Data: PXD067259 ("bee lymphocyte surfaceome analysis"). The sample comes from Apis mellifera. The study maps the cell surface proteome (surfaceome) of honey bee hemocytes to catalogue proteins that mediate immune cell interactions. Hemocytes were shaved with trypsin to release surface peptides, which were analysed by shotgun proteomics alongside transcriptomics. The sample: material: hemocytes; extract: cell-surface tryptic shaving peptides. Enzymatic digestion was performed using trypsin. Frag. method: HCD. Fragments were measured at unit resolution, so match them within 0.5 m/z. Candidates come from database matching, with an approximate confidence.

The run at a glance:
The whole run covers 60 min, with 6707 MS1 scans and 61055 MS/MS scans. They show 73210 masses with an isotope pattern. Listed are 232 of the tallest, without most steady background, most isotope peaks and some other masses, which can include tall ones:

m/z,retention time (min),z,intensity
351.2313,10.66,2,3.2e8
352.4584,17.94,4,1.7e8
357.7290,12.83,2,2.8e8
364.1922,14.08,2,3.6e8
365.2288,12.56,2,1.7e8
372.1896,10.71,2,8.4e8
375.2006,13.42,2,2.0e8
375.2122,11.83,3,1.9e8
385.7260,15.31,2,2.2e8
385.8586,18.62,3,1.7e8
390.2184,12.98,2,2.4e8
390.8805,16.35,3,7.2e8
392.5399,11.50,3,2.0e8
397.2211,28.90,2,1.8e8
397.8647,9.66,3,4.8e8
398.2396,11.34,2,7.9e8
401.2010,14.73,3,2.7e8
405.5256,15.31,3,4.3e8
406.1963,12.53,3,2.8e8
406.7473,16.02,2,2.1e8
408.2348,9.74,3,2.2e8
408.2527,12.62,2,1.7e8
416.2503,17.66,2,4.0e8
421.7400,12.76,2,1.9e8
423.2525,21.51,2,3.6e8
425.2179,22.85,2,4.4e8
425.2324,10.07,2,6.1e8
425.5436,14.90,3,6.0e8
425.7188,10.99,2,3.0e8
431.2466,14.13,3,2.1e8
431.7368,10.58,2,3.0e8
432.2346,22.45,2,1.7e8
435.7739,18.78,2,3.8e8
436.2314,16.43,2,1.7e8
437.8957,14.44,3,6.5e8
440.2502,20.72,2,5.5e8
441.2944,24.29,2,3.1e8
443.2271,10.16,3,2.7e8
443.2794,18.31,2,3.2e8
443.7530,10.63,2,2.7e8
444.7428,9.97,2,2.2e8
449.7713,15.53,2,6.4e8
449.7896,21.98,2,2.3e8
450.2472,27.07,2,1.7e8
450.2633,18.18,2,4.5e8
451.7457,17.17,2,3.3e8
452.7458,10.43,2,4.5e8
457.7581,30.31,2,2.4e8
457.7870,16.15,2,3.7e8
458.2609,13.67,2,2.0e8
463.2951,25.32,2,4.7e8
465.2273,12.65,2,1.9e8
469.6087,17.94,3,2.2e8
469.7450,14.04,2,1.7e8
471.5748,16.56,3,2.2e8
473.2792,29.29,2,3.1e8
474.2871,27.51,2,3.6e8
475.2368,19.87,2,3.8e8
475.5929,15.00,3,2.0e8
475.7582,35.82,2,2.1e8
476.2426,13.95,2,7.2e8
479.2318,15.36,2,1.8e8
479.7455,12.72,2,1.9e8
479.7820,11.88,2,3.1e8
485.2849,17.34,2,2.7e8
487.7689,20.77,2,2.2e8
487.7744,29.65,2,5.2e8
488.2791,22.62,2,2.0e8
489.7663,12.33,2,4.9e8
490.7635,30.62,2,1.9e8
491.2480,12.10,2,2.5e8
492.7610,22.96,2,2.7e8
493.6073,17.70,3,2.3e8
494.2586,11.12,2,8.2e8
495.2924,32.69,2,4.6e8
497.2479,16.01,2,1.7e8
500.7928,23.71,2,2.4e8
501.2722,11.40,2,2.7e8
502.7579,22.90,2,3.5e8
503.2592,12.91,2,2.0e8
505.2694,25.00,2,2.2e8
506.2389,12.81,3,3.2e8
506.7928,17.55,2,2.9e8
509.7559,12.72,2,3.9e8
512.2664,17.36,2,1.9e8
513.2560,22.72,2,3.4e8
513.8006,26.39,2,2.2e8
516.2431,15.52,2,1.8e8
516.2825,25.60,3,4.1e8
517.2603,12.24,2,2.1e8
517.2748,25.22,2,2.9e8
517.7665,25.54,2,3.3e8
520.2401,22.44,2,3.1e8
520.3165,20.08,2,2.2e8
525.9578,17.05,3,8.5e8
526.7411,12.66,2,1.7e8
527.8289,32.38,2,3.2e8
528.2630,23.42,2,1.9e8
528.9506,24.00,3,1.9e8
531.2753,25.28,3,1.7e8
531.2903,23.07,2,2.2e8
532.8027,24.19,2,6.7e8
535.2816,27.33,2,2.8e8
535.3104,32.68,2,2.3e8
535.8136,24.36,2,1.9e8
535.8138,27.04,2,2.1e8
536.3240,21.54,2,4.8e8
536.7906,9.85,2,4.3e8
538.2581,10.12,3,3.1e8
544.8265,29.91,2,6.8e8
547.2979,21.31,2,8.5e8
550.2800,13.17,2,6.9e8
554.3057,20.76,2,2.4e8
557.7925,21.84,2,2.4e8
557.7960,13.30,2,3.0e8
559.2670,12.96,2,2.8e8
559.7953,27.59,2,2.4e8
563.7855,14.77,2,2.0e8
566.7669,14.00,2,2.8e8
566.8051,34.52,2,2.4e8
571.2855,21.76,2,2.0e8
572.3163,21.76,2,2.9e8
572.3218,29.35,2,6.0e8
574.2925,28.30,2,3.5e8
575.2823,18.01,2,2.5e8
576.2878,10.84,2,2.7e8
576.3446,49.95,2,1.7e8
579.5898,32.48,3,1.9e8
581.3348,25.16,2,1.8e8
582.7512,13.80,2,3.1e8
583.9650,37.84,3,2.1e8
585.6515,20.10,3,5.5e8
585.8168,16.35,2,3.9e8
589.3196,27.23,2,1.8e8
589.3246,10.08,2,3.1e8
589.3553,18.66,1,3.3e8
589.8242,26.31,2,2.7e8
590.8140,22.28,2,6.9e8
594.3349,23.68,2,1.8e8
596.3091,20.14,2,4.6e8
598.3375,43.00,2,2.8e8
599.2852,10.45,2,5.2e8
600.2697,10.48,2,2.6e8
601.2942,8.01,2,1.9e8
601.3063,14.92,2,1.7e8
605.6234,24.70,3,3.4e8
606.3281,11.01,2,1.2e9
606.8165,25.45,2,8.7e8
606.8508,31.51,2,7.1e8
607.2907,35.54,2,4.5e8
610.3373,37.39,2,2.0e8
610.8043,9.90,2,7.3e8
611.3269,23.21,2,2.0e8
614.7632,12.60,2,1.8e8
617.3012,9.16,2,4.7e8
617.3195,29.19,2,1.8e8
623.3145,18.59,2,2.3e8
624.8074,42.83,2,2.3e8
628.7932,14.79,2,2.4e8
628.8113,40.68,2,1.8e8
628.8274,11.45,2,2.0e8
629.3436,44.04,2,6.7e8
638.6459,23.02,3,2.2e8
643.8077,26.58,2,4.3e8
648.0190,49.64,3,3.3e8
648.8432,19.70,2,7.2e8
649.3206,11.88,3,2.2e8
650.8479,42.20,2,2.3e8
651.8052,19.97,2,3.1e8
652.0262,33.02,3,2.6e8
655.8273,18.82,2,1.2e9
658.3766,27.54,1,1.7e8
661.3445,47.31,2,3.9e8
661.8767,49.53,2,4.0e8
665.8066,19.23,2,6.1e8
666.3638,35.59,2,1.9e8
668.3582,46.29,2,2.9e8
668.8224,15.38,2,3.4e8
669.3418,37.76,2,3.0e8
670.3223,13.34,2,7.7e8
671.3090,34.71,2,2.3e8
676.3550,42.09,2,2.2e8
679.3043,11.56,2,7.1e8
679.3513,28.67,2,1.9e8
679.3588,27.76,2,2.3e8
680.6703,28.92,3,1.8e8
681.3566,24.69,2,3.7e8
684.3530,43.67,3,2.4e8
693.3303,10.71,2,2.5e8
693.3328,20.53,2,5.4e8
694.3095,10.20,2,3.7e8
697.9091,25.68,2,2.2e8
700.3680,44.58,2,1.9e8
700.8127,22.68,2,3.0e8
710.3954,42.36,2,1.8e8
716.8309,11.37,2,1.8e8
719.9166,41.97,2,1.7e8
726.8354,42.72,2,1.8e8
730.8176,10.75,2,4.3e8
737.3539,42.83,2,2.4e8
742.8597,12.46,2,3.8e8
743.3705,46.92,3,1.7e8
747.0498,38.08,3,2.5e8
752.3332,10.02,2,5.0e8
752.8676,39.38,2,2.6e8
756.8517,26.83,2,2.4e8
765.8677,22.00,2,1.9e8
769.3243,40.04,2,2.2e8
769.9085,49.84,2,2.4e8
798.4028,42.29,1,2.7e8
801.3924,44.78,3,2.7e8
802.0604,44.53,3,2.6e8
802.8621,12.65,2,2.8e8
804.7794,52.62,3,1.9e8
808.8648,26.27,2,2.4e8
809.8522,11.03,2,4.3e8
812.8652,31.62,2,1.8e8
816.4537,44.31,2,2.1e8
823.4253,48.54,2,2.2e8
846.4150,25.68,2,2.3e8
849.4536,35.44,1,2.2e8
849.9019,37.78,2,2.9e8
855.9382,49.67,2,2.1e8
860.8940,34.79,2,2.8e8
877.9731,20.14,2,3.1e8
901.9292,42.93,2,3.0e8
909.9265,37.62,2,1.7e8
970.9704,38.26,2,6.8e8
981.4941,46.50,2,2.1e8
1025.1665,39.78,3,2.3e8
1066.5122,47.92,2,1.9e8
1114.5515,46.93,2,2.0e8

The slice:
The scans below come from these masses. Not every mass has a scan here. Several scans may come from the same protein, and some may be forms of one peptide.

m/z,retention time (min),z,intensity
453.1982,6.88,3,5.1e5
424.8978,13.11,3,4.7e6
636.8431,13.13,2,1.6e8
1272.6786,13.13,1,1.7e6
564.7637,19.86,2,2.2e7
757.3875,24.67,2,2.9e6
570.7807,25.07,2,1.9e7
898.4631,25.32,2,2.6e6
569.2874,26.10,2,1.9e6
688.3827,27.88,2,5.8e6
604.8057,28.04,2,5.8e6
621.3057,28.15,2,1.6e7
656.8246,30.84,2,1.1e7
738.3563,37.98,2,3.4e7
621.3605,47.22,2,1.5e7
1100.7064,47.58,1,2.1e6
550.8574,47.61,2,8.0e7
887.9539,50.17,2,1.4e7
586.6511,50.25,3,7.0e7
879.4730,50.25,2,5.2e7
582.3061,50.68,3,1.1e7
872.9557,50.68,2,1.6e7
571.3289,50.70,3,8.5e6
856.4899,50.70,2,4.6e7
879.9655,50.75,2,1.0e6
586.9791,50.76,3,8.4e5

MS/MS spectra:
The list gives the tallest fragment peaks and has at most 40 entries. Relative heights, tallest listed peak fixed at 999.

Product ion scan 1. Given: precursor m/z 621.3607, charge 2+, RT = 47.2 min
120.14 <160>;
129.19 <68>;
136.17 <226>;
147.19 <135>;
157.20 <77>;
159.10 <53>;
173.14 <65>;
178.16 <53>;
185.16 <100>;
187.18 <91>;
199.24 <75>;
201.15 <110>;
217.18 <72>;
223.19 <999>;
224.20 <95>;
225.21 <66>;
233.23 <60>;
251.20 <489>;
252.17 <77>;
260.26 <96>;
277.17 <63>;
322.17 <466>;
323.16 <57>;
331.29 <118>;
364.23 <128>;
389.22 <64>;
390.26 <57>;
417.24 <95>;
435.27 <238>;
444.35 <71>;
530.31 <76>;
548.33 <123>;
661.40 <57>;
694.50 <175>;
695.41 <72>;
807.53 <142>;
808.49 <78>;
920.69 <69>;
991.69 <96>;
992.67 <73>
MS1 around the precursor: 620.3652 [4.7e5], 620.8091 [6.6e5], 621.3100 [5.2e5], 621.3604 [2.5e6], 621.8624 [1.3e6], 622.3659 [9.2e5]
Explained peaks: 129.19 = y1-H2O, 136.17 = Imm-Y, 147.19 = y1, 223.19 = a2, 233.23 = b2-H2O, 251.20 = b2, 260.26 = y2, 322.17 = b3, 331.29 = y3, 417.24 = b4-H2O, 435.27 = b4, 444.35 = y4, 530.31 = b5-H2O, 548.33 = b5, 694.50 = y6, 695.41 = y6 isotope, 807.53 = y7, 808.49 = y7 isotope, 920.69 = y8, 991.69 = y9, 992.67 = y9 isotope
Peptide: SYALISYLAIK
Match confidence: 99%
From: Pentatricopeptide repeat-containing protein 2, mitochondrial (LOC552071, A0A7M7GLW3)

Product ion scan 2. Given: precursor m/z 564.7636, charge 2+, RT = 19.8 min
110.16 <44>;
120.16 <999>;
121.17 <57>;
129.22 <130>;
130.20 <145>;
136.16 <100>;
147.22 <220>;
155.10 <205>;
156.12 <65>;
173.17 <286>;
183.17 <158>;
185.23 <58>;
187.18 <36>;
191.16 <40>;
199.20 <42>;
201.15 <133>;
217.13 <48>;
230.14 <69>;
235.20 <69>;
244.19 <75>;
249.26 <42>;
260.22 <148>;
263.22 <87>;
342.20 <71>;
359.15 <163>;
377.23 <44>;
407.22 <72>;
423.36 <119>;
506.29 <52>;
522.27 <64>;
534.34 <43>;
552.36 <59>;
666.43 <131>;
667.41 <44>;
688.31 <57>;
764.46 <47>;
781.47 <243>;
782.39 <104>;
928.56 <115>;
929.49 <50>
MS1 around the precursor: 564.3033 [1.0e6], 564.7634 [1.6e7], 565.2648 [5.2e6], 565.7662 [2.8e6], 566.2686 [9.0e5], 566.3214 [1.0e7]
Explained peaks: 120.16 = Imm-F, 129.22 = y1-H2O, 130.20 = y1-NH3, 136.16 = Imm-Y, 147.22 = y1, 173.17 = a2, 183.17 = b2-H2O, 201.15 = b2, 260.22 = y2, 423.36 = y3, 534.34 = y4-H2O, 552.36 = y4, 666.43 = y5, 667.41 = y5 isotope, 688.31 = b6-H2O, 764.46 = y6-NH3, 781.47 = y6, 782.39 = y6 isotope, 928.56 = y7, 929.49 = y7 isotope
Peptide: EAFDNEYLK
Match confidence: 99%
From: Pentatricopeptide repeat-containing protein 2, mitochondrial (LOC552071, A0A7M7GLW3)

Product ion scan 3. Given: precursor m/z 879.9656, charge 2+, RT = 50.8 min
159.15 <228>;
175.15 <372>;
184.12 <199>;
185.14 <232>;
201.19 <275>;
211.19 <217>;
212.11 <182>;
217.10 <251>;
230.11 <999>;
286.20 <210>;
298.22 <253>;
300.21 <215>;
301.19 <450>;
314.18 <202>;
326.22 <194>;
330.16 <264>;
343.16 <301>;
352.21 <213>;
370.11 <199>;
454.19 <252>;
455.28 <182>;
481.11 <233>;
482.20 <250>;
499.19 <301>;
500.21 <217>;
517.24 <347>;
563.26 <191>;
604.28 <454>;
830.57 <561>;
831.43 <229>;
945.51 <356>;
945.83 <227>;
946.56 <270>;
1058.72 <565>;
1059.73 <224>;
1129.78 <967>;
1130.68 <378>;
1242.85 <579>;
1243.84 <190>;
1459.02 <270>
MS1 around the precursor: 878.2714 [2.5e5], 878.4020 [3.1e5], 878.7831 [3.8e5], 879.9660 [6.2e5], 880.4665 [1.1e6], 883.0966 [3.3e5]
Explained peaks: 175.15 = y1, 230.11 = b2, 286.20 = y2-NH3, 301.19 = b3, 370.11 = b4-H2O, 499.19 = b5-H2O, 517.24 = b5 or y4, 604.28 = y5, 830.57 = y7, 831.43 = y7 isotope, 945.51 = y8, 1058.72 = y9, 1059.73 = y9 isotope, 1129.78 = y10, 1130.68 = y10 isotope, 1242.85 = y11, 1243.84 = y11 isotope, 1459.02 = y13
Peptide: NN(+0.98)ASEIALDILSTIQR
Match confidence: 65%
Not ruled out: N(+0.98)NASEIALDILSTIQR (confidence 35%)
The peaks do not settle the modification site.
From: Pentatricopeptide repeat-containing protein 2, mitochondrial (LOC552071, A0A7M7GLW3)

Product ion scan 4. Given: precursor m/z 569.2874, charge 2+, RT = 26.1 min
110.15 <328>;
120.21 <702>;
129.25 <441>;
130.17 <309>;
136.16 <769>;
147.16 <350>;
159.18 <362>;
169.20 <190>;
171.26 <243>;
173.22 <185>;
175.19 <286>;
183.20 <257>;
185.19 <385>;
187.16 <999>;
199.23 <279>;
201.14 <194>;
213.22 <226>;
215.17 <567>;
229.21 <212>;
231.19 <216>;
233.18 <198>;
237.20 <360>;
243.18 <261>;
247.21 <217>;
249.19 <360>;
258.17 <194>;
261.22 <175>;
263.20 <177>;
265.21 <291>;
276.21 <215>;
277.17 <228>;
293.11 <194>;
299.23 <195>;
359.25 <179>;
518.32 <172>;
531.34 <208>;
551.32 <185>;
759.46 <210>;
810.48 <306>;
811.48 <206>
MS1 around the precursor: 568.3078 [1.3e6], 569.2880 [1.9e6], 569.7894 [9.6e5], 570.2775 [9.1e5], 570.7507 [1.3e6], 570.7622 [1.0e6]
Explained peaks: 129.25 = y1-H2O, 136.16 = Imm-Y, 147.16 = y1, 187.16 = a2, 215.17 = b2, 258.17 = y2-H2O, 276.21 = y2, 518.32 = y4, 810.48 = y6, 811.48 = y6 isotope
Peptide: DVIYELEEK
Match confidence: 99%
From: Pentatricopeptide repeat-containing protein 2, mitochondrial (LOC552071, A0A7M7GLW3)

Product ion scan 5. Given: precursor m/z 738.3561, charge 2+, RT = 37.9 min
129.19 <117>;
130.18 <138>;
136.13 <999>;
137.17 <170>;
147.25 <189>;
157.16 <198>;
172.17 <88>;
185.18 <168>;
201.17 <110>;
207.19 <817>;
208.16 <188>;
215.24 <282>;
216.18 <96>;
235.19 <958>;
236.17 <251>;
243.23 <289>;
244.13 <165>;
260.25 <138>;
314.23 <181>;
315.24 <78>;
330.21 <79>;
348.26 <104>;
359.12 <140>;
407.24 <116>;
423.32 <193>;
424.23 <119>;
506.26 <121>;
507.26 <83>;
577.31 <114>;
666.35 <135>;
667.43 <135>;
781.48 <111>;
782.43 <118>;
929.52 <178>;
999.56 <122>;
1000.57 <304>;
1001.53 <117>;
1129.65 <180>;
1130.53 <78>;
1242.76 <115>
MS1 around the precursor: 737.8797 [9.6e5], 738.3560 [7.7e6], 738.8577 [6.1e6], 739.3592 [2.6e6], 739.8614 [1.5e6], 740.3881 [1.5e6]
Relative to scan 2, this peptide measures about 347.18 Da heavier. Recurring here: that scan's y1, y2, y3, y5 and y6.
Explained peaks: 129.19 = y1-H2O, 130.18 = y1-NH3, 147.25 = y1, 207.19 = a2, 235.19 = b2, 243.23 = y2-NH3, 260.25 = y2, 330.21 = b3-H2O, 348.26 = b3, 423.32 = y3, 666.35 = y5, 781.48 = y6, 782.43 = a7, 999.56 = y8
Peptide: YALEAFDNEYLK
Match confidence: 99%
From: Pentatricopeptide repeat-containing protein 2, mitochondrial (LOC552071, A0A7M7GLW3)

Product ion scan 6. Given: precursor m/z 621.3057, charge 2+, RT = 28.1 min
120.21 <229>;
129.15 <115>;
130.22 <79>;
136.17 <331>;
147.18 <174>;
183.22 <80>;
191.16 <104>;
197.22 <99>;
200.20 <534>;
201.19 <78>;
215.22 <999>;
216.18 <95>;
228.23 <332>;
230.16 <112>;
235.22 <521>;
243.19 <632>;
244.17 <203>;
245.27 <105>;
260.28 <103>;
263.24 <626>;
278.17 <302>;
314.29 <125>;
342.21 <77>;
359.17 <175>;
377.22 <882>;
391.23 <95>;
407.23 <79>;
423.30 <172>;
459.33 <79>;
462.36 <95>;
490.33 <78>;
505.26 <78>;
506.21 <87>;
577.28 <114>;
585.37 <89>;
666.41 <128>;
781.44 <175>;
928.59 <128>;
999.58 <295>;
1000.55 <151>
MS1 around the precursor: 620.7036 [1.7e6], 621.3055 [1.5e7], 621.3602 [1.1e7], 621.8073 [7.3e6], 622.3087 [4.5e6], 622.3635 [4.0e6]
Against scan 2, the neutral mass is about 113.08 Da heavier. The peaks in common include that scan's y1, y2, y3, y5, y6 and y7. Moved by the same mass: scan 2's b2 to 314.29 (b3 here).
Explained peaks: 120.21 = Imm-F, 129.15 = y1-H2O, 136.17 = Imm-Y, 147.18 = y1, 215.22 = a2, 243.19 = b2, 260.28 = y2, 314.29 = b3, 391.23 = y6^2, 423.30 = y3, 666.41 = y5, 781.44 = y6, 928.59 = y7, 999.58 = y8, 1000.55 = y8 isotope
Peptide: LEAFDNEYLK
Match confidence: 99%
From: Pentatricopeptide repeat-containing protein 2, mitochondrial (LOC552071, A0A7M7GLW3)

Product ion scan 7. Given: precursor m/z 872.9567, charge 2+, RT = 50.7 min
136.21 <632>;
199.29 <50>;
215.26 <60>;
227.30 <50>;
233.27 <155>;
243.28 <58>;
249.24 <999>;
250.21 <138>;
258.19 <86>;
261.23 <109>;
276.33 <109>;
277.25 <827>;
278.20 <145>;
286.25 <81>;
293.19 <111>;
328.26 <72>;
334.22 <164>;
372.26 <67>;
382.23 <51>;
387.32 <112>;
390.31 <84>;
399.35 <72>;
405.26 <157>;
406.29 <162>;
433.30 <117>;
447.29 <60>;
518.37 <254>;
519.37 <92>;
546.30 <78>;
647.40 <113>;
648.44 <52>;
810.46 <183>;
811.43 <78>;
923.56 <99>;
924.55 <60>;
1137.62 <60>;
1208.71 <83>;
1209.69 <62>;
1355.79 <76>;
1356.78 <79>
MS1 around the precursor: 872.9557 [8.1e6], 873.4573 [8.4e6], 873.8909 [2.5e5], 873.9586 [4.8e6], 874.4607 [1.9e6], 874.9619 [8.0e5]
Compared with scan 4, the neutral mass is about 607.34 Da heavier. The peaks in common include that scan's y2, y4 and y6.
Explained peaks: 249.24 = a2, 258.19 = y2-H2O, 276.33 = y2, 277.25 = b2, 372.26 = b3-H2O, 387.32 = y3-H2O, 390.31 = b3, 405.26 = y3, 518.37 = y4, 647.40 = y5, 648.44 = y5 isotope, 810.46 = y6, 811.43 = y6 isotope, 923.56 = y7, 924.55 = y7 isotope, 1137.62 = y9, 1208.71 = y10, 1355.79 = y11, 1356.78 = y11 isotope
Peptide: YLIFADVIYELEEK
Match confidence: 99%
From: Pentatricopeptide repeat-containing protein 2, mitochondrial (LOC552071, A0A7M7GLW3)

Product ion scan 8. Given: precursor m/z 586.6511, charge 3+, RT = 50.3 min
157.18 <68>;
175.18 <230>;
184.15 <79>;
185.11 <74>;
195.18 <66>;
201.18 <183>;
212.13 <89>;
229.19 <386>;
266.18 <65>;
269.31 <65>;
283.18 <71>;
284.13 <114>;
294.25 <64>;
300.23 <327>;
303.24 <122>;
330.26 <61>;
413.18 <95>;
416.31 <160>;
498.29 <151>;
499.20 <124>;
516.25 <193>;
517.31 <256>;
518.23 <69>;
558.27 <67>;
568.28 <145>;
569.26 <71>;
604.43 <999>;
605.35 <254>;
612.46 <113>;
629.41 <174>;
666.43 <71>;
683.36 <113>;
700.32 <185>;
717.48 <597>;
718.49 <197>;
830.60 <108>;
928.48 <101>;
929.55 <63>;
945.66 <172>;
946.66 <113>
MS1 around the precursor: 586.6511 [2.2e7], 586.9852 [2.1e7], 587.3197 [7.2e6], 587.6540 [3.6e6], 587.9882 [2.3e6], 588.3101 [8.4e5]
Explained peaks: 157.18 = y1-H2O, 175.18 = y1, 201.18 = a2, 212.13 = b2-NH3, 229.19 = b2, 283.18 = b3-NH3, 300.23 = b3, 303.24 = y2, 416.31 = y3, 498.29 = b5-H2O, 516.25 = b5, 517.31 = y4, 518.23 = y4 isotope, 604.43 = y5, 605.35 = y5 isotope, 612.46 = b12-H2O^2 or b6-NH3, 629.41 = b6, 683.36 = b7-NH3, 700.32 = b7, 717.48 = y6, 718.49 = y6 isotope, 830.60 = y7, 928.48 = b9, 929.55 = b9 isotope, 945.66 = y8, 946.66 = y8 isotope
Peptide: NNASEIALDILSTIQR
Match confidence: 99%
From: Pentatricopeptide repeat-containing protein 2, mitochondrial (LOC552071, A0A7M7GLW3)

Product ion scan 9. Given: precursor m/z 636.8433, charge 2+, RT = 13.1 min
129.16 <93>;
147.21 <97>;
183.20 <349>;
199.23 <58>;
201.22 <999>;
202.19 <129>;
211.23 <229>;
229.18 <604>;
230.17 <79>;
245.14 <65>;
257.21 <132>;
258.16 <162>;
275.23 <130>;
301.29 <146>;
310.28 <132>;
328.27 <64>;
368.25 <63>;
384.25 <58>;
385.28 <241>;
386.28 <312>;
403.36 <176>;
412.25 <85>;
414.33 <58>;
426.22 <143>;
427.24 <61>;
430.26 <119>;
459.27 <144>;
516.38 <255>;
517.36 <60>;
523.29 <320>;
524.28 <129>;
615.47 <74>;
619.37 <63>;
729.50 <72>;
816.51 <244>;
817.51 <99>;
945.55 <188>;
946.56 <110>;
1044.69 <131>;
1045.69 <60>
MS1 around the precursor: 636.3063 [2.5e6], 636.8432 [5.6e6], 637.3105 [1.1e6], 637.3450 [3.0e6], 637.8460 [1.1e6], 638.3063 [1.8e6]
Explained peaks: 129.16 = y1-H2O, 147.21 = y1, 201.22 = a2, 211.23 = b2-H2O, 229.18 = b2, 257.21 = y2-H2O, 258.16 = y2-NH3, 275.23 = y2, 310.28 = b3-H2O, 328.27 = b3, 385.28 = y3-H2O, 386.28 = y3-NH3, 403.36 = y3, 516.38 = y4, 517.36 = y4 isotope, 615.47 = y5, 729.50 = y6, 816.51 = y7, 817.51 = y7 isotope, 945.55 = y8, 946.56 = y8 isotope, 1044.69 = y9, 1045.69 = y9 isotope
Peptide: EVVESNVIQQK
Match confidence: 99%
From: Pentatricopeptide repeat-containing protein 2, mitochondrial (LOC552071, A0A7M7GLW3)

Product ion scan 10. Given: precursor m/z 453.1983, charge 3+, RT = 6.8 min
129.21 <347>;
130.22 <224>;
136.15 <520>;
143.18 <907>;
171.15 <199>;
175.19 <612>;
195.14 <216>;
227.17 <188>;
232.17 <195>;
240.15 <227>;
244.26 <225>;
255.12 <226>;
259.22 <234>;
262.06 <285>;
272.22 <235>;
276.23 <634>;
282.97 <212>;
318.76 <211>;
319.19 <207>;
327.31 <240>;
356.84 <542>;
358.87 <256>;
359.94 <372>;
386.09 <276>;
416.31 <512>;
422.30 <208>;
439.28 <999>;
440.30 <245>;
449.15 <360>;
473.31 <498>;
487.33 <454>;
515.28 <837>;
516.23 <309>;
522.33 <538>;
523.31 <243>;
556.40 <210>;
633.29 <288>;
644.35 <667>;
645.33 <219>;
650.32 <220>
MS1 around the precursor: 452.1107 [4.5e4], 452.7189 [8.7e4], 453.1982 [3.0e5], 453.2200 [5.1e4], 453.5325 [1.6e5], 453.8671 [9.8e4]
Explained peaks: 136.15 = Imm-Y, 175.19 = y1, 244.26 = a2, 255.12 = b2-NH3, 259.22 = y2-NH3, 272.22 = b2, 276.23 = y2, 422.30 = y6^2 or y3-NH3, 439.28 = y3, 440.30 = y3 isotope, 515.28 = b4, 516.23 = b4 isotope, 644.35 = b5, 645.33 = b5 isotope
Peptide: DRNEEQM(+15.99)YTR
Match confidence: 99%
From: Pentatricopeptide repeat-containing protein 2, mitochondrial (LOC552071, A0A7M7GLW3)

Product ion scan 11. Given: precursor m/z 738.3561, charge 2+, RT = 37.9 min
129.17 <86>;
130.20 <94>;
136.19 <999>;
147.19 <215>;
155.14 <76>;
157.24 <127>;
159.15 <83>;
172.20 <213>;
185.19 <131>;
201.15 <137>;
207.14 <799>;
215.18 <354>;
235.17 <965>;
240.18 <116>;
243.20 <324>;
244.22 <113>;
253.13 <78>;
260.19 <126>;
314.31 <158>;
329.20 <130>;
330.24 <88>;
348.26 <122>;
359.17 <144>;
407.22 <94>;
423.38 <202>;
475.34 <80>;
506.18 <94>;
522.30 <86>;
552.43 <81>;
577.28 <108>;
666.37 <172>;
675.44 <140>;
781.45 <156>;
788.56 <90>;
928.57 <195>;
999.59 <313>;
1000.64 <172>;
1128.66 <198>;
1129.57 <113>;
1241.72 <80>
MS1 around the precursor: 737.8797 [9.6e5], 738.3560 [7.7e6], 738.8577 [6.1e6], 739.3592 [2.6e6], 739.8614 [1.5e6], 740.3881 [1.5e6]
The same precursor as scan 5 and at about the same time. Shared peaks include scan 5's b2, b3, y1, y2, y3, y5, y6 and y8.
Explained peaks: 129.17 = y1-H2O, 130.20 = y1-NH3, 147.19 = y1, 207.14 = a2, 235.17 = b2, 243.20 = y2-NH3, 260.19 = y2, 348.26 = b3, 423.38 = y3, 552.43 = y4, 666.37 = y5, 781.45 = y6, 928.57 = y7, 999.59 = y8, 1000.64 = y8 isotope, 1128.66 = y9, 1129.57 = y9 isotope, 1241.72 = y10
Peptide: YALEAFDNEYLK
Match confidence: 99%
From: Pentatricopeptide repeat-containing protein 2, mitochondrial (LOC552071, A0A7M7GLW3)

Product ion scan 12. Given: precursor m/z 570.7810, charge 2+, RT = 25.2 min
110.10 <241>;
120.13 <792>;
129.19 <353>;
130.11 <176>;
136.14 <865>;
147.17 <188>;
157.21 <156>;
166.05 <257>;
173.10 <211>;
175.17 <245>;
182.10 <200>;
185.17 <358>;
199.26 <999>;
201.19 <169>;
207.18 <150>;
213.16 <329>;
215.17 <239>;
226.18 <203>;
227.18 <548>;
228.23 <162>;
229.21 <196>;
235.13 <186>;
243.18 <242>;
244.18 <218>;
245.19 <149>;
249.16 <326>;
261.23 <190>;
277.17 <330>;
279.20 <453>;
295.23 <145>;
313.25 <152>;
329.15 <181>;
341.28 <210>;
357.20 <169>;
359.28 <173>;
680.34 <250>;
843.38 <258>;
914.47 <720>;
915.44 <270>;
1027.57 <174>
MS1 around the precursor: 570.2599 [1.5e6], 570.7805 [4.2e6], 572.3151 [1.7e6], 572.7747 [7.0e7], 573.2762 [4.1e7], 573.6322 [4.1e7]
Explained peaks: 136.14 = Imm-Y, 157.21 = y1-H2O, 175.17 = y1, 199.26 = a2, 227.18 = b2, 680.34 = y5, 843.38 = y6, 914.47 = y7, 915.44 = y7 isotope, 1027.57 = y8
Peptide: ILAYMNMER
Match confidence: 90%
From: Pentatricopeptide repeat-containing protein 2, mitochondrial (LOC552071, A0A7M7GLW3)

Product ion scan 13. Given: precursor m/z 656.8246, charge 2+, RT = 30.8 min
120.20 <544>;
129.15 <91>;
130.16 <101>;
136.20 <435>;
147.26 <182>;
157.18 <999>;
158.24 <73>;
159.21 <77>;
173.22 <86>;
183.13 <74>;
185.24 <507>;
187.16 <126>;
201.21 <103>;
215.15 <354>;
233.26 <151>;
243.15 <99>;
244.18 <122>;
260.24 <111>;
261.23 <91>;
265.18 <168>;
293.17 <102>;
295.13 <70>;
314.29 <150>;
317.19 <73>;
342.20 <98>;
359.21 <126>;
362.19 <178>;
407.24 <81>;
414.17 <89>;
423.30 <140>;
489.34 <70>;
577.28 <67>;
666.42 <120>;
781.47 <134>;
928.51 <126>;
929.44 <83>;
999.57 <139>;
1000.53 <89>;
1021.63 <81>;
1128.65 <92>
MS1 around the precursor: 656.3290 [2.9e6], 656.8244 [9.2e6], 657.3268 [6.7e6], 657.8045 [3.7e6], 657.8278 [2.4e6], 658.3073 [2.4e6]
Compared with scan 6, this peptide measures about 71.04 Da heavier. The peaks in common include that scan's y1, y2, y3, y5, y6, y7 and y8. Shifted by that mass: scan 6's b2 to 314.29 (b3 here).
Explained peaks: 120.20 = Imm-F, 129.15 = y1-H2O, 130.16 = y1-NH3, 136.20 = Imm-Y, 147.26 = y1, 157.18 = a2, 185.24 = b2, 260.24 = y2, 314.29 = b3, 423.30 = y3, 666.42 = y5, 781.47 = y6, 928.51 = y7, 929.44 = y7 isotope, 999.57 = y8, 1000.53 = y8 isotope, 1128.65 = y9
Peptide: ALEAFDNEYLK
Match confidence: 99%
From: Pentatricopeptide repeat-containing protein 2, mitochondrial (LOC552071, A0A7M7GLW3)

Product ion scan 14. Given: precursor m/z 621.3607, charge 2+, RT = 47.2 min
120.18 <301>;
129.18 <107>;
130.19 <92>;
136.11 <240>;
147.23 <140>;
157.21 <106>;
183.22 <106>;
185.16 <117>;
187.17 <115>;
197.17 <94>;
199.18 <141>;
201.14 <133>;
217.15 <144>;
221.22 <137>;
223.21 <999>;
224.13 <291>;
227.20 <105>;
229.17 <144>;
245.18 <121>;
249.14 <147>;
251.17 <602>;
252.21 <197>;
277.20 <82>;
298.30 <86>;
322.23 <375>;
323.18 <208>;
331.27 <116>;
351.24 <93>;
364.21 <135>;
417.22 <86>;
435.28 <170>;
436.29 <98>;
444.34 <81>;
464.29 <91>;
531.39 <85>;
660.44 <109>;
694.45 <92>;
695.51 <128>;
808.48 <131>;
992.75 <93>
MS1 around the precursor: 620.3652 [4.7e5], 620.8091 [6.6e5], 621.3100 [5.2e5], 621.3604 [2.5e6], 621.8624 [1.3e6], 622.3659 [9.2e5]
The same precursor as scan 1 and at about the same time. Shared peaks include scan 1's b2, b3, b4, y1, y3, y4 and y6.
Explained peaks: 129.18 = y1-H2O, 136.11 = Imm-Y, 147.23 = y1, 223.21 = a2, 251.17 = b2, 322.23 = b3, 331.27 = y3, 417.22 = b4-H2O, 435.28 = b4, 444.34 = y4, 694.45 = y6
Peptide: SYALISYLAIK
Match confidence: 99%
From: Pentatricopeptide repeat-containing protein 2, mitochondrial (LOC552071, A0A7M7GLW3)

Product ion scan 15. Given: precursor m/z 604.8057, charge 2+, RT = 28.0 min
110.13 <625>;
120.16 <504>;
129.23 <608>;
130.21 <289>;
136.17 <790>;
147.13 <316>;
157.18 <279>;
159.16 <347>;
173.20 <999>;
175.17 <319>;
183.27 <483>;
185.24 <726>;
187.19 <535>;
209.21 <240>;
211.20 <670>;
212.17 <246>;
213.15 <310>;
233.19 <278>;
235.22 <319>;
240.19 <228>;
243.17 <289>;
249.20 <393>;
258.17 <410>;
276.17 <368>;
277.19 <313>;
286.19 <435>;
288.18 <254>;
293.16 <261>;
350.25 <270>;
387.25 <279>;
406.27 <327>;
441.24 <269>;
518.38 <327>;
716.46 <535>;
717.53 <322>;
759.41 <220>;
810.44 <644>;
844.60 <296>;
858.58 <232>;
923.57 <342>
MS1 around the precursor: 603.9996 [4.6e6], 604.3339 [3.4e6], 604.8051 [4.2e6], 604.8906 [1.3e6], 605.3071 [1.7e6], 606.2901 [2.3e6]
Against scan 4, this peptide measures about 71.04 Da heavier. Shared peaks include that scan's y1, y2, y4 and y6. Moved by the same mass: scan 4's b2 to 286.19 (b3 here).
Explained peaks: 129.23 = y1-H2O, 136.17 = Imm-Y, 147.13 = y1, 159.16 = a2, 187.19 = b2, 258.17 = a3, 276.17 = y2, 286.19 = b3, 387.25 = y3-H2O, 518.38 = y4, 810.44 = y6, 923.57 = y7
Peptide: ADVIYELEEK
Match confidence: 99%
From: Pentatricopeptide repeat-containing protein 2, mitochondrial (LOC552071, A0A7M7GLW3)

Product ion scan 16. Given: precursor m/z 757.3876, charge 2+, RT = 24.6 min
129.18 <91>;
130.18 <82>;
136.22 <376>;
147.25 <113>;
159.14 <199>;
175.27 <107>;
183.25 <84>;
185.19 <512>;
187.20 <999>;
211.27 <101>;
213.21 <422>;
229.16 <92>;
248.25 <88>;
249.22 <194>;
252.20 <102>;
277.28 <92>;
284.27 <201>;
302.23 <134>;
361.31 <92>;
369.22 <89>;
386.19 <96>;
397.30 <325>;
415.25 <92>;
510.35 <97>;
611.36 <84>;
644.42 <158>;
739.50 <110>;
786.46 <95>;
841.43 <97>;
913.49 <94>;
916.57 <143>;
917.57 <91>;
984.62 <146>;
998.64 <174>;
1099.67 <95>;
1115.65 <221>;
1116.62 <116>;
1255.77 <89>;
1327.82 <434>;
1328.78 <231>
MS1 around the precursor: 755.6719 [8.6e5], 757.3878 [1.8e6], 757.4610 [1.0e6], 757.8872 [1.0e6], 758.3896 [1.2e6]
Explained peaks: 185.19 = a2, 187.20 = y2, 213.21 = b2, 284.27 = y3-H2O, 302.23 = y3, 397.30 = b4-H2O, 415.25 = y4 or b4, 786.46 = b7, 998.64 = b9 or y9, 1099.67 = y10 or b10, 1327.82 = b12, 1328.78 = b12 isotope
Peptide: VLMATNRPDTLDPA
Match confidence: 99%
From: 26S proteasome regulatory subunit 7 (LOC551343, A0A7M7H7B8)

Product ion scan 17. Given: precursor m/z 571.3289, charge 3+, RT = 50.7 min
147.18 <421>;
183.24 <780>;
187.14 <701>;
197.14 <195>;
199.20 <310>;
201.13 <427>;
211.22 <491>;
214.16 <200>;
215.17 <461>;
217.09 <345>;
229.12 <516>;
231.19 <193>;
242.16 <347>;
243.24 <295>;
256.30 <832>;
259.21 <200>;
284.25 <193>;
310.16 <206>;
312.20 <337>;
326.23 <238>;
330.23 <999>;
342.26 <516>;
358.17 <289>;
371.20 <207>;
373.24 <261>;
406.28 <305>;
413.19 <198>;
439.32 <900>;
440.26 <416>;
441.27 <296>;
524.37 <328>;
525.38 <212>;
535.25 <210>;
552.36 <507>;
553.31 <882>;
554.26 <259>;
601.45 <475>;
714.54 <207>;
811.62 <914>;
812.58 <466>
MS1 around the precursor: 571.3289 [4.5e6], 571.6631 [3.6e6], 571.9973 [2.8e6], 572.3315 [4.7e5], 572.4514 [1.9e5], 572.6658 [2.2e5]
Explained peaks: 147.18 = y1, 187.14 = a2 or y3^2, 197.14 = b2-H2O, 215.17 = b2, 312.20 = b3-H2O, 330.23 = b3, 373.24 = y3, 406.28 = y7^2, 601.45 = y5, 714.54 = y6, 811.62 = y7, 812.58 = y7 isotope
Peptide: TLDLEESIPLLDLIK
Match confidence: 99%
From: Pentatricopeptide repeat-containing protein 2, mitochondrial (LOC552071, A0A7M7GLW3)

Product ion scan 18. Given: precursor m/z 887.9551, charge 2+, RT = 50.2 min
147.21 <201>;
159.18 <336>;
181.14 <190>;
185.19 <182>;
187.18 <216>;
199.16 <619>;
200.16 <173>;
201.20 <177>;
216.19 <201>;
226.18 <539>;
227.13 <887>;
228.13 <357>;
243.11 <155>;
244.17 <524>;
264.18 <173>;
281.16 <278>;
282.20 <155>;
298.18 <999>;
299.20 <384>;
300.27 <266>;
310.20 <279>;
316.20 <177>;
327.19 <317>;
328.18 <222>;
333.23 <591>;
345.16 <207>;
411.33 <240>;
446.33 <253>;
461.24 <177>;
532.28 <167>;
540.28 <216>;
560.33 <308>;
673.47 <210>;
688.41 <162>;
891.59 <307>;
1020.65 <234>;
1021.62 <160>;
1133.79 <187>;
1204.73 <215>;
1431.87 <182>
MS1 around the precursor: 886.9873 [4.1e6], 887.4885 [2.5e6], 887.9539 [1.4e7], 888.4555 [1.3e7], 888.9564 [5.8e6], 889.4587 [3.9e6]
Explained peaks: 147.21 = y1, 159.18 = Imm-W, 216.19 = a2, 226.18 = b2-H2O, 227.13 = b2-NH3, 244.17 = b2, 316.20 = y2-NH3, 327.19 = b3-H2O, 333.23 = y2, 345.16 = b3, 446.33 = y3, 560.33 = y4, 673.47 = y5, 891.59 = y7, 1020.65 = y8, 1021.62 = y8 isotope, 1133.79 = y9, 1204.73 = y10
Peptide: ENTPEALEFALNIWK
Match confidence: 99%
From: Pentatricopeptide repeat-containing protein 2, mitochondrial (LOC552071, A0A7M7GLW3)

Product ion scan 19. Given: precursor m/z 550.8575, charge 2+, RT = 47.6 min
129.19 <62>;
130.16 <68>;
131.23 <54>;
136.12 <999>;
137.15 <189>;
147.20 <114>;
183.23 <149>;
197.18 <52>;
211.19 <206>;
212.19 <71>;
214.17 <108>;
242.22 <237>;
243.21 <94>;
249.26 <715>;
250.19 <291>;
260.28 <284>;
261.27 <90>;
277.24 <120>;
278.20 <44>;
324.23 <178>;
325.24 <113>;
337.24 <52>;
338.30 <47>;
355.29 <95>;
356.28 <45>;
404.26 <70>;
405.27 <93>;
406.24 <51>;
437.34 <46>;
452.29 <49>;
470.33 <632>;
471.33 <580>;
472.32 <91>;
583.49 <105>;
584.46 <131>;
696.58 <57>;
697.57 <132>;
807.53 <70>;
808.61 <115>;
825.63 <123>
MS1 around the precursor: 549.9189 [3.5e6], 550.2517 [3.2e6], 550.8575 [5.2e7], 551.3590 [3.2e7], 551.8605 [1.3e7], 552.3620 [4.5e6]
Explained peaks: 129.19 = y1-H2O, 130.16 = y1-NH3, 147.20 = y1, 242.22 = y2-H2O, 249.26 = a2, 260.28 = y2, 277.24 = b2, 355.29 = y3-H2O, 405.27 = b3, 452.29 = y4-H2O, 470.33 = y4, 583.49 = y5, 696.58 = y6, 807.53 = y7-NH3
Peptide: YLQIIPILK
Match confidence: 99%
From: Pentatricopeptide repeat-containing protein 2, mitochondrial (LOC552071, A0A7M7GLW3)

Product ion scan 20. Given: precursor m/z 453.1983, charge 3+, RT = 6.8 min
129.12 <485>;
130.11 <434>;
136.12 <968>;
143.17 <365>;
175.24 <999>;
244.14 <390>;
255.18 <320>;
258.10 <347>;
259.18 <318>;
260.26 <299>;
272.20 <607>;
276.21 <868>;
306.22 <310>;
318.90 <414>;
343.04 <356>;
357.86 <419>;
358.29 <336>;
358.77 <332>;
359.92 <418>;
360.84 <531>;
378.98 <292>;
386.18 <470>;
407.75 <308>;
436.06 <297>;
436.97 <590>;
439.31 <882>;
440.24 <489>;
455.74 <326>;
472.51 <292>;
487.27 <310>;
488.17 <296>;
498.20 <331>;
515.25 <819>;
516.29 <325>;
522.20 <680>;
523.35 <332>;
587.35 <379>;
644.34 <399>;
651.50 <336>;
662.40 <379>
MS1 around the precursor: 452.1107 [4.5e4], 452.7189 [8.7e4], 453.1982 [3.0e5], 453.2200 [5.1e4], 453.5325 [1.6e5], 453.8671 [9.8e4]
Same precursor as scan 10 and at about the same time. Shared peaks include that scan's b2, b4, b5, y1, y2 and y3.
Explained peaks: 136.12 = Imm-Y, 175.24 = y1, 244.14 = a2, 272.20 = b2, 276.21 = y2, 357.86 = y5^2, 386.18 = b3, 439.31 = y3, 515.25 = b4, 516.29 = b4 isotope, 644.34 = b5
Peptide: DRNEEQM(+15.99)YTR
Match confidence: 99%
From: Pentatricopeptide repeat-containing protein 2, mitochondrial (LOC552071, A0A7M7GLW3)

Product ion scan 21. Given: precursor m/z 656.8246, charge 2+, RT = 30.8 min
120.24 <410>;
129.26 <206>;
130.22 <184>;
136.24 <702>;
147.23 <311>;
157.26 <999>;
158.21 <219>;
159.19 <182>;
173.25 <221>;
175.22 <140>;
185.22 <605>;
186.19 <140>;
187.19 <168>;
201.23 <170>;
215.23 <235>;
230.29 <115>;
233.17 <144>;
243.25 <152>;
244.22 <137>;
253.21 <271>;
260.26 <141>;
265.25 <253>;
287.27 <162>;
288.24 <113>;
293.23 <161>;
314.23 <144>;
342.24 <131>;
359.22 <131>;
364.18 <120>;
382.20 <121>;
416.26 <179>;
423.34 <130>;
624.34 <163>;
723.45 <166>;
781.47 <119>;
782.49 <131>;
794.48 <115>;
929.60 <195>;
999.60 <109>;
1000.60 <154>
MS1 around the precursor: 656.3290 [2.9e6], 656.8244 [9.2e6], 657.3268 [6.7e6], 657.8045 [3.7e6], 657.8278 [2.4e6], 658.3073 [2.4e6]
The same precursor as scan 13 and at about the same time. Shared peaks include that scan's b2, b3, y1, y2, y3, y6 and y8.
Explained peaks: 120.24 = Imm-F, 129.26 = y1-H2O, 136.24 = Imm-Y, 147.23 = y1, 157.26 = a2, 185.22 = b2, 243.25 = y2-NH3, 260.26 = y2, 314.23 = b3, 423.34 = y3, 781.47 = y6, 999.60 = y8
Peptide: ALEAFDNEYLK
Match confidence: 99%
From: Pentatricopeptide repeat-containing protein 2, mitochondrial (LOC552071, A0A7M7GLW3)

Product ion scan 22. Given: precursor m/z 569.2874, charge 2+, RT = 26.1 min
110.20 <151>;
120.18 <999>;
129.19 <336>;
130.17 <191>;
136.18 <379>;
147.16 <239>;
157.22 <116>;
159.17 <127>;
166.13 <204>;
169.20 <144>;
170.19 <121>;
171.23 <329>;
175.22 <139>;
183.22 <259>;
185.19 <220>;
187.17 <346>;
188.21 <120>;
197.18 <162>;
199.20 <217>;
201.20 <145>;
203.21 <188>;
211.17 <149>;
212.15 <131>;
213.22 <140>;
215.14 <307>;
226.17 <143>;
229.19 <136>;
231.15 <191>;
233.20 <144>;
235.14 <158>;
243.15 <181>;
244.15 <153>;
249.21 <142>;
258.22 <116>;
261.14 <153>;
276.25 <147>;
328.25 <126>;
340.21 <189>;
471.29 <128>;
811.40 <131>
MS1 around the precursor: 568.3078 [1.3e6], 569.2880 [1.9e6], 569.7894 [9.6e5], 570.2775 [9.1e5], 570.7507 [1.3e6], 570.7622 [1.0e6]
The same precursor as scan 4 and at about the same time. Recurring here: scan 4's b2, y1 and y2.
Explained peaks: 129.19 = y1-H2O, 136.18 = Imm-Y, 147.16 = y1, 187.17 = a2, 197.18 = b2-H2O, 215.14 = b2, 258.22 = y2-H2O, 276.25 = y2, 328.25 = b3
Peptide: DVIYELEEK
Match confidence: 98%
From: Pentatricopeptide repeat-containing protein 2, mitochondrial (LOC552071, A0A7M7GLW3)

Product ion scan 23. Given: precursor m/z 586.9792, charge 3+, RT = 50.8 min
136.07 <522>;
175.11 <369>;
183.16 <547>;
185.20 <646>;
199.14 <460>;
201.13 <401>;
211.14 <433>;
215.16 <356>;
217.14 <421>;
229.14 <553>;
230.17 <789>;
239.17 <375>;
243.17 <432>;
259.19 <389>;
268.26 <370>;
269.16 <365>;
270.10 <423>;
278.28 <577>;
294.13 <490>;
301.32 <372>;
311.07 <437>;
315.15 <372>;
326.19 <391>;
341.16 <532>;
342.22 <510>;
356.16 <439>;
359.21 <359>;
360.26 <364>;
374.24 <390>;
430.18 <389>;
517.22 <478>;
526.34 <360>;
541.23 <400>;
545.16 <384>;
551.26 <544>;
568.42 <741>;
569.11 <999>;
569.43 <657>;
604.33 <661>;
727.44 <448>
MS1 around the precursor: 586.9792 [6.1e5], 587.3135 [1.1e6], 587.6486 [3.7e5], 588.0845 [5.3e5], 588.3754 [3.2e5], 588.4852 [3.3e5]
Explained peaks: 175.11 = y1, 230.17 = b2, 517.22 = y4 or b5, 604.33 = y5
Peptide: N(+0.98)NASEIALDILSTIQR
Match confidence: 55%
Not ruled out: NN(+0.98)ASEIALDILSTIQR (confidence 25%)
The peaks do not settle the modification site.
From: Pentatricopeptide repeat-containing protein 2, mitochondrial (LOC552071, A0A7M7GLW3), if the peptide is right

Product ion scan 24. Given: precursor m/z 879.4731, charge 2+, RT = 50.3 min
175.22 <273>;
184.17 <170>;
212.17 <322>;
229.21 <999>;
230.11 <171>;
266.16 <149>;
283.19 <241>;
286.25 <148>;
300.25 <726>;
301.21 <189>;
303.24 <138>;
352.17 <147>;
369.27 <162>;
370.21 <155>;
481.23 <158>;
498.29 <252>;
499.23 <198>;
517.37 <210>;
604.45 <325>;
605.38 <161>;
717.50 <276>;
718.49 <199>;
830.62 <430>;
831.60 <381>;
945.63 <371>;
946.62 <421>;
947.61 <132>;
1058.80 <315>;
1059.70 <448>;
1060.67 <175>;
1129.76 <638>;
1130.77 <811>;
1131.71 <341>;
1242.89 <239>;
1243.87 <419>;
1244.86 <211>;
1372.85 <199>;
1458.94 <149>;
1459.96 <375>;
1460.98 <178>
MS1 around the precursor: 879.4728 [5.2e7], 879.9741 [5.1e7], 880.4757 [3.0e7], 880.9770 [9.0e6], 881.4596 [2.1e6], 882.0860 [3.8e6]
The same neutral mass as scan 8, in a different charge state and at about the same time. Shared peaks include scan 8's b3, y1, y2, y4, y5, y6, y7 and y8.
Explained peaks: 175.22 = y1, 212.17 = b2-NH3, 229.21 = b2, 283.19 = b3-NH3, 286.25 = y2-NH3, 300.25 = b3, 303.24 = y2, 369.27 = b4-H2O, 498.29 = b5-H2O, 517.37 = y4, 604.45 = y5, 605.38 = y5 isotope, 717.50 = y6, 830.62 = y7, 945.63 = y8, 1058.80 = y9, 1129.76 = y10, 1242.89 = y11, 1458.94 = y13
Peptide: NNASEIALDILSTIQR
Match confidence: 99%
From: Pentatricopeptide repeat-containing protein 2, mitochondrial (LOC552071, A0A7M7GLW3)

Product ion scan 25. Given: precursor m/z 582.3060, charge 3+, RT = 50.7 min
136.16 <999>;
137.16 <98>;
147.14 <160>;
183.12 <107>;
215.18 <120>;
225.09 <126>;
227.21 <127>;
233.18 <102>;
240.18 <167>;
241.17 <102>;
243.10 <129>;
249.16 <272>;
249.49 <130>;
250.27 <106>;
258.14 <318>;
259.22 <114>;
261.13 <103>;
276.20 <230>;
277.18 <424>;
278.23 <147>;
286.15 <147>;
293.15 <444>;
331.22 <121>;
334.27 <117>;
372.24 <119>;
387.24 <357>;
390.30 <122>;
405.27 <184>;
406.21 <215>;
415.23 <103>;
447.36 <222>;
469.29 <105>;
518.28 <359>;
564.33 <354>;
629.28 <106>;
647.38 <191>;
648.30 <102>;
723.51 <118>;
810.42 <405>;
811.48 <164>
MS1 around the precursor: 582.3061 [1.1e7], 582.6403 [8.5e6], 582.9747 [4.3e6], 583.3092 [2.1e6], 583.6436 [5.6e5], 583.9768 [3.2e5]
The same neutral mass as scan 7, in a different charge state and at about the same time. The peaks in common include that scan's b2, b3, y2, y3, y4, y5 and y6.
Explained peaks: 136.16 = Imm-Y, 147.14 = y1, 249.16 = a2, 258.14 = y2-H2O, 276.20 = y2, 277.18 = b2, 372.24 = b3-H2O, 387.24 = y3-H2O, 390.30 = b3, 405.27 = y3, 518.28 = y4, 647.38 = y5, 648.30 = y5 isotope, 723.51 = b6, 810.42 = y6, 811.48 = y6 isotope
Peptide: YLIFADVIYELEEK
Match confidence: 99%
From: Pentatricopeptide repeat-containing protein 2, mitochondrial (LOC552071, A0A7M7GLW3)

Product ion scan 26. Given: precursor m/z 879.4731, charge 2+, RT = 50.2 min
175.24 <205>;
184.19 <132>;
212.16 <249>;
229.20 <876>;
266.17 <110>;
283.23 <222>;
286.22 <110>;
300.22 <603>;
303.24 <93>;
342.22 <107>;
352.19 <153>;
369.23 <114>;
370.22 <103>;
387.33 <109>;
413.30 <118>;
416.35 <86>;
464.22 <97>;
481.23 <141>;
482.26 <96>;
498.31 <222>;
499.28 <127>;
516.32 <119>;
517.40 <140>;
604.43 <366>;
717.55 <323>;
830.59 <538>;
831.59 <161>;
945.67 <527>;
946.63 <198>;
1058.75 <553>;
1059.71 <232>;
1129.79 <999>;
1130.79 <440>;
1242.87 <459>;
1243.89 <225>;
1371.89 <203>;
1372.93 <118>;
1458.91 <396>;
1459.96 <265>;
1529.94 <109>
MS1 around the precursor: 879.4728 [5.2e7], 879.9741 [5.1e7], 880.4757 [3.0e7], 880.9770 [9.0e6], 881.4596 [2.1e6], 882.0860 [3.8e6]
The same precursor as scan 24 and at about the same time. Recurring here: that scan's y5, y6, y7, y8, y9, y10, y11 and y13.
Explained peaks: 175.24 = y1, 212.16 = b2-NH3, 229.20 = b2, 283.23 = b3-NH3, 286.22 = y2-NH3, 300.22 = b3, 303.24 = y2, 369.23 = b4-H2O, 387.33 = b4, 416.35 = y3, 498.31 = b5-H2O, 516.32 = b5, 517.40 = y4, 604.43 = y5, 717.55 = y6, 830.59 = y7, 831.59 = y7 isotope, 945.67 = y8, 946.63 = y8 isotope, 1058.75 = y9, 1059.71 = y9 isotope, 1129.79 = y10, 1130.79 = y10 isotope, 1242.87 = y11, 1243.89 = y11 isotope, 1371.89 = y12, 1372.93 = y12 isotope, 1458.91 = y13, 1459.96 = y13 isotope, 1529.94 = y14
Peptide: NNASEIALDILSTIQR
Match confidence: 99%
From: Pentatricopeptide repeat-containing protein 2, mitochondrial (LOC552071, A0A7M7GLW3)

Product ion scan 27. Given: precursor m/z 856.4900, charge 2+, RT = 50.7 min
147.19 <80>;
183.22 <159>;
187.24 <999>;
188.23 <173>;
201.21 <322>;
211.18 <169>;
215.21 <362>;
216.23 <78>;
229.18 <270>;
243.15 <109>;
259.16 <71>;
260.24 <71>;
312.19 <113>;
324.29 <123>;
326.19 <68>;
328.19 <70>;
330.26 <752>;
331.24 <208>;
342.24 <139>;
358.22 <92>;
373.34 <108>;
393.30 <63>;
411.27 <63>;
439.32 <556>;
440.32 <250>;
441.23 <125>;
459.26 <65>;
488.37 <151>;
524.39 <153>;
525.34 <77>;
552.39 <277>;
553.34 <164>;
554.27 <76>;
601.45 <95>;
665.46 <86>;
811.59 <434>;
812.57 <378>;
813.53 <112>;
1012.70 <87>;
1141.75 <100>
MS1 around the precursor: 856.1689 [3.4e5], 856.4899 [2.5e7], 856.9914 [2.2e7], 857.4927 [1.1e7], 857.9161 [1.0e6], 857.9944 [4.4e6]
Same neutral mass as scan 17, at another charge and at about the same time. The peaks in common include scan 17's b2, b3, y1, y3, y5 and y7.
Explained peaks: 147.19 = y1, 187.24 = a2, 215.21 = b2, 243.15 = y2-NH3, 260.24 = y2, 312.19 = b3-H2O, 330.26 = b3, 373.34 = y3, 488.37 = y4, 601.45 = y5, 811.59 = y7
Peptide: TLDLEESIPLLDLIK
Match confidence: 98%
From: Pentatricopeptide repeat-containing protein 2, mitochondrial (LOC552071, A0A7M7GLW3)

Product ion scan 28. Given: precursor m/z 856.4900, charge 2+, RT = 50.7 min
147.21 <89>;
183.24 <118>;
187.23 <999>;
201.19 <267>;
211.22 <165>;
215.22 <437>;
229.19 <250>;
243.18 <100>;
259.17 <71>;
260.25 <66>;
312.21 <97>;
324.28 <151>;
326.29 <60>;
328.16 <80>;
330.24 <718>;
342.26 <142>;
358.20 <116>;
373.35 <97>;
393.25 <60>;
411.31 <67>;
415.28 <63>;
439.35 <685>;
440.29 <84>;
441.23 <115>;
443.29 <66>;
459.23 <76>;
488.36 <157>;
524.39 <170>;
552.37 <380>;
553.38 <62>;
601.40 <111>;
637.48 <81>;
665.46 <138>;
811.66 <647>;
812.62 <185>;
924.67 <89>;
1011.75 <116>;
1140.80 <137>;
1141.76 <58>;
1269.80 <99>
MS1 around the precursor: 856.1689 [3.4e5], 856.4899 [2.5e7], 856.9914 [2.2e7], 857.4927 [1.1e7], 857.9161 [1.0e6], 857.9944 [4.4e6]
Same precursor as scan 27 and at about the same time. Recurring here: that scan's b2, b3, y1, y2, y3, y4, y5 and y7.
Explained peaks: 147.21 = y1, 187.23 = a2, 215.22 = b2, 243.18 = y2-NH3, 260.25 = y2, 312.21 = b3-H2O, 330.24 = b3, 373.35 = y3, 415.28 = a4, 443.29 = b4, 488.36 = y4, 601.40 = y5, 811.66 = y7, 812.62 = y7 isotope, 924.67 = y8, 1011.75 = y9, 1140.80 = y10, 1141.76 = y10 isotope, 1269.80 = y11
Peptide: TLDLEESIPLLDLIK
Match confidence: 99%
From: Pentatricopeptide repeat-containing protein 2, mitochondrial (LOC552071, A0A7M7GLW3)

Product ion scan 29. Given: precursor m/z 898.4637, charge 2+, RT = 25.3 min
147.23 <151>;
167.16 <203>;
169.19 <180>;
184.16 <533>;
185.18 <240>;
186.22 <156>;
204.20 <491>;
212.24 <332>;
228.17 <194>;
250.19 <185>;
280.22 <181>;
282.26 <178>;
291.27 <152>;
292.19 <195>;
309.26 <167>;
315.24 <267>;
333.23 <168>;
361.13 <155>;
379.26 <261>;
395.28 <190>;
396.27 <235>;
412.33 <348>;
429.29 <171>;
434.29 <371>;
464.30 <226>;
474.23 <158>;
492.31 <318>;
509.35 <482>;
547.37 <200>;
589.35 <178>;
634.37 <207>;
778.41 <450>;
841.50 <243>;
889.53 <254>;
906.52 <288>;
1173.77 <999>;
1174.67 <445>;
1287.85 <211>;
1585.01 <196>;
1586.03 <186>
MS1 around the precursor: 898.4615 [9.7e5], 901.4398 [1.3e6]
Explained peaks: 147.23 = y1, 184.16 = a2, 204.20 = y2, 212.24 = b2, 291.27 = b3-H2O, 292.19 = b3-NH3, 309.26 = b3, 315.24 = y3-H2O, 333.23 = y3, 379.26 = b4-NH3, 396.27 = b4, 434.29 = y4, 492.31 = b5-NH3, 509.35 = b5, 547.37 = y5, 634.37 = y6, 778.41 = y8, 841.50 = y17^2, 906.52 = y9, 1173.77 = y12, 1174.67 = y12 isotope, 1287.85 = y13, 1585.01 = y16, 1586.03 = y16 isotope
Peptide: NPPSLNPAVQGSSLTEGK
Match confidence: 99%
From: Eukaryotic translation initiation factor 5 (408979, A0A7M7R362)

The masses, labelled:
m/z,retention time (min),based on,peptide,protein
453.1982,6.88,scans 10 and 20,DRNEEQM(+15.99)YTR,"Pentatricopeptide repeat-containing protein 2, mitochondrial (A0A7M7GLW3)"
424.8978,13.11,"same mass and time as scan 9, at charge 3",EVVESNVIQQK,"Pentatricopeptide repeat-containing protein 2, mitochondrial (A0A7M7GLW3)"
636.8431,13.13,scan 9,EVVESNVIQQK,"Pentatricopeptide repeat-containing protein 2, mitochondrial (A0A7M7GLW3)"
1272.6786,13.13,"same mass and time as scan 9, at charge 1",EVVESNVIQQK,"Pentatricopeptide repeat-containing protein 2, mitochondrial (A0A7M7GLW3)"
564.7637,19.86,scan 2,EAFDNEYLK,"Pentatricopeptide repeat-containing protein 2, mitochondrial (A0A7M7GLW3)"
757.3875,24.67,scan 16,VLMATNRPDTLDPA,26S proteasome regulatory subunit 7 (A0A7M7H7B8)
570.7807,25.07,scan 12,ILAYMNMER,"Pentatricopeptide repeat-containing protein 2, mitochondrial (A0A7M7GLW3)"
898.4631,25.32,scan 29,NPPSLNPAVQGSSLTEGK,Eukaryotic translation initiation factor 5 (A0A7M7R362)
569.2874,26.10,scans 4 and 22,DVIYELEEK,"Pentatricopeptide repeat-containing protein 2, mitochondrial (A0A7M7GLW3)"
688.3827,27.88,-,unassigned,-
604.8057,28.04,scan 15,ADVIYELEEK,"Pentatricopeptide repeat-containing protein 2, mitochondrial (A0A7M7GLW3)"
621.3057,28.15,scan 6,LEAFDNEYLK,"Pentatricopeptide repeat-containing protein 2, mitochondrial (A0A7M7GLW3)"
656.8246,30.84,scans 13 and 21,ALEAFDNEYLK,"Pentatricopeptide repeat-containing protein 2, mitochondrial (A0A7M7GLW3)"
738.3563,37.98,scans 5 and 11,YALEAFDNEYLK,"Pentatricopeptide repeat-containing protein 2, mitochondrial (A0A7M7GLW3)"
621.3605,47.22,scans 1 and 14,SYALISYLAIK,"Pentatricopeptide repeat-containing protein 2, mitochondrial (A0A7M7GLW3)"
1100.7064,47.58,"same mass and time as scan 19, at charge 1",YLQIIPILK,"Pentatricopeptide repeat-containing protein 2, mitochondrial (A0A7M7GLW3)"
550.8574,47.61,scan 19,YLQIIPILK,"Pentatricopeptide repeat-containing protein 2, mitochondrial (A0A7M7GLW3)"
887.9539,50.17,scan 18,ENTPEALEFALNIWK,"Pentatricopeptide repeat-containing protein 2, mitochondrial (A0A7M7GLW3)"
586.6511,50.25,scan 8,NNASEIALDILSTIQR,"Pentatricopeptide repeat-containing protein 2, mitochondrial (A0A7M7GLW3)"
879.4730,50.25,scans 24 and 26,NNASEIALDILSTIQR,"Pentatricopeptide repeat-containing protein 2, mitochondrial (A0A7M7GLW3)"
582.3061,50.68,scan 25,YLIFADVIYELEEK,"Pentatricopeptide repeat-containing protein 2, mitochondrial (A0A7M7GLW3)"
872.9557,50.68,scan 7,YLIFADVIYELEEK,"Pentatricopeptide repeat-containing protein 2, mitochondrial (A0A7M7GLW3)"
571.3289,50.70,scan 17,TLDLEESIPLLDLIK,"Pentatricopeptide repeat-containing protein 2, mitochondrial (A0A7M7GLW3)"
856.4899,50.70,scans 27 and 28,TLDLEESIPLLDLIK,"Pentatricopeptide repeat-containing protein 2, mitochondrial (A0A7M7GLW3)"
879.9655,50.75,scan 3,NN(+0.98)ASEIALDILSTIQR (site uncertain),"Pentatricopeptide repeat-containing protein 2, mitochondrial (A0A7M7GLW3)"
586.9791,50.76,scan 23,N(+0.98)NASEIALDILSTIQR (uncertain),"Pentatricopeptide repeat-containing protein 2, mitochondrial (A0A7M7GLW3), if the peptide is right"

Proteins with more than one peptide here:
- Scans 1, 2, 3, 4, 5, 6, 7, 8, 9, 10, 11, 12, 13, 14, 15, 17, 18, 19, 20, 21, 22, 24, 25, 26, 27 and 28: 15 peptides of Pentatricopeptide repeat-containing protein 2, mitochondrial (LOC552071, A0A7M7GLW3). These scans cover residues 136-147, 202-216, 228-254, 265-307, 310-324 and 360-369 of its 376 residues. Scan 23 may belong here too.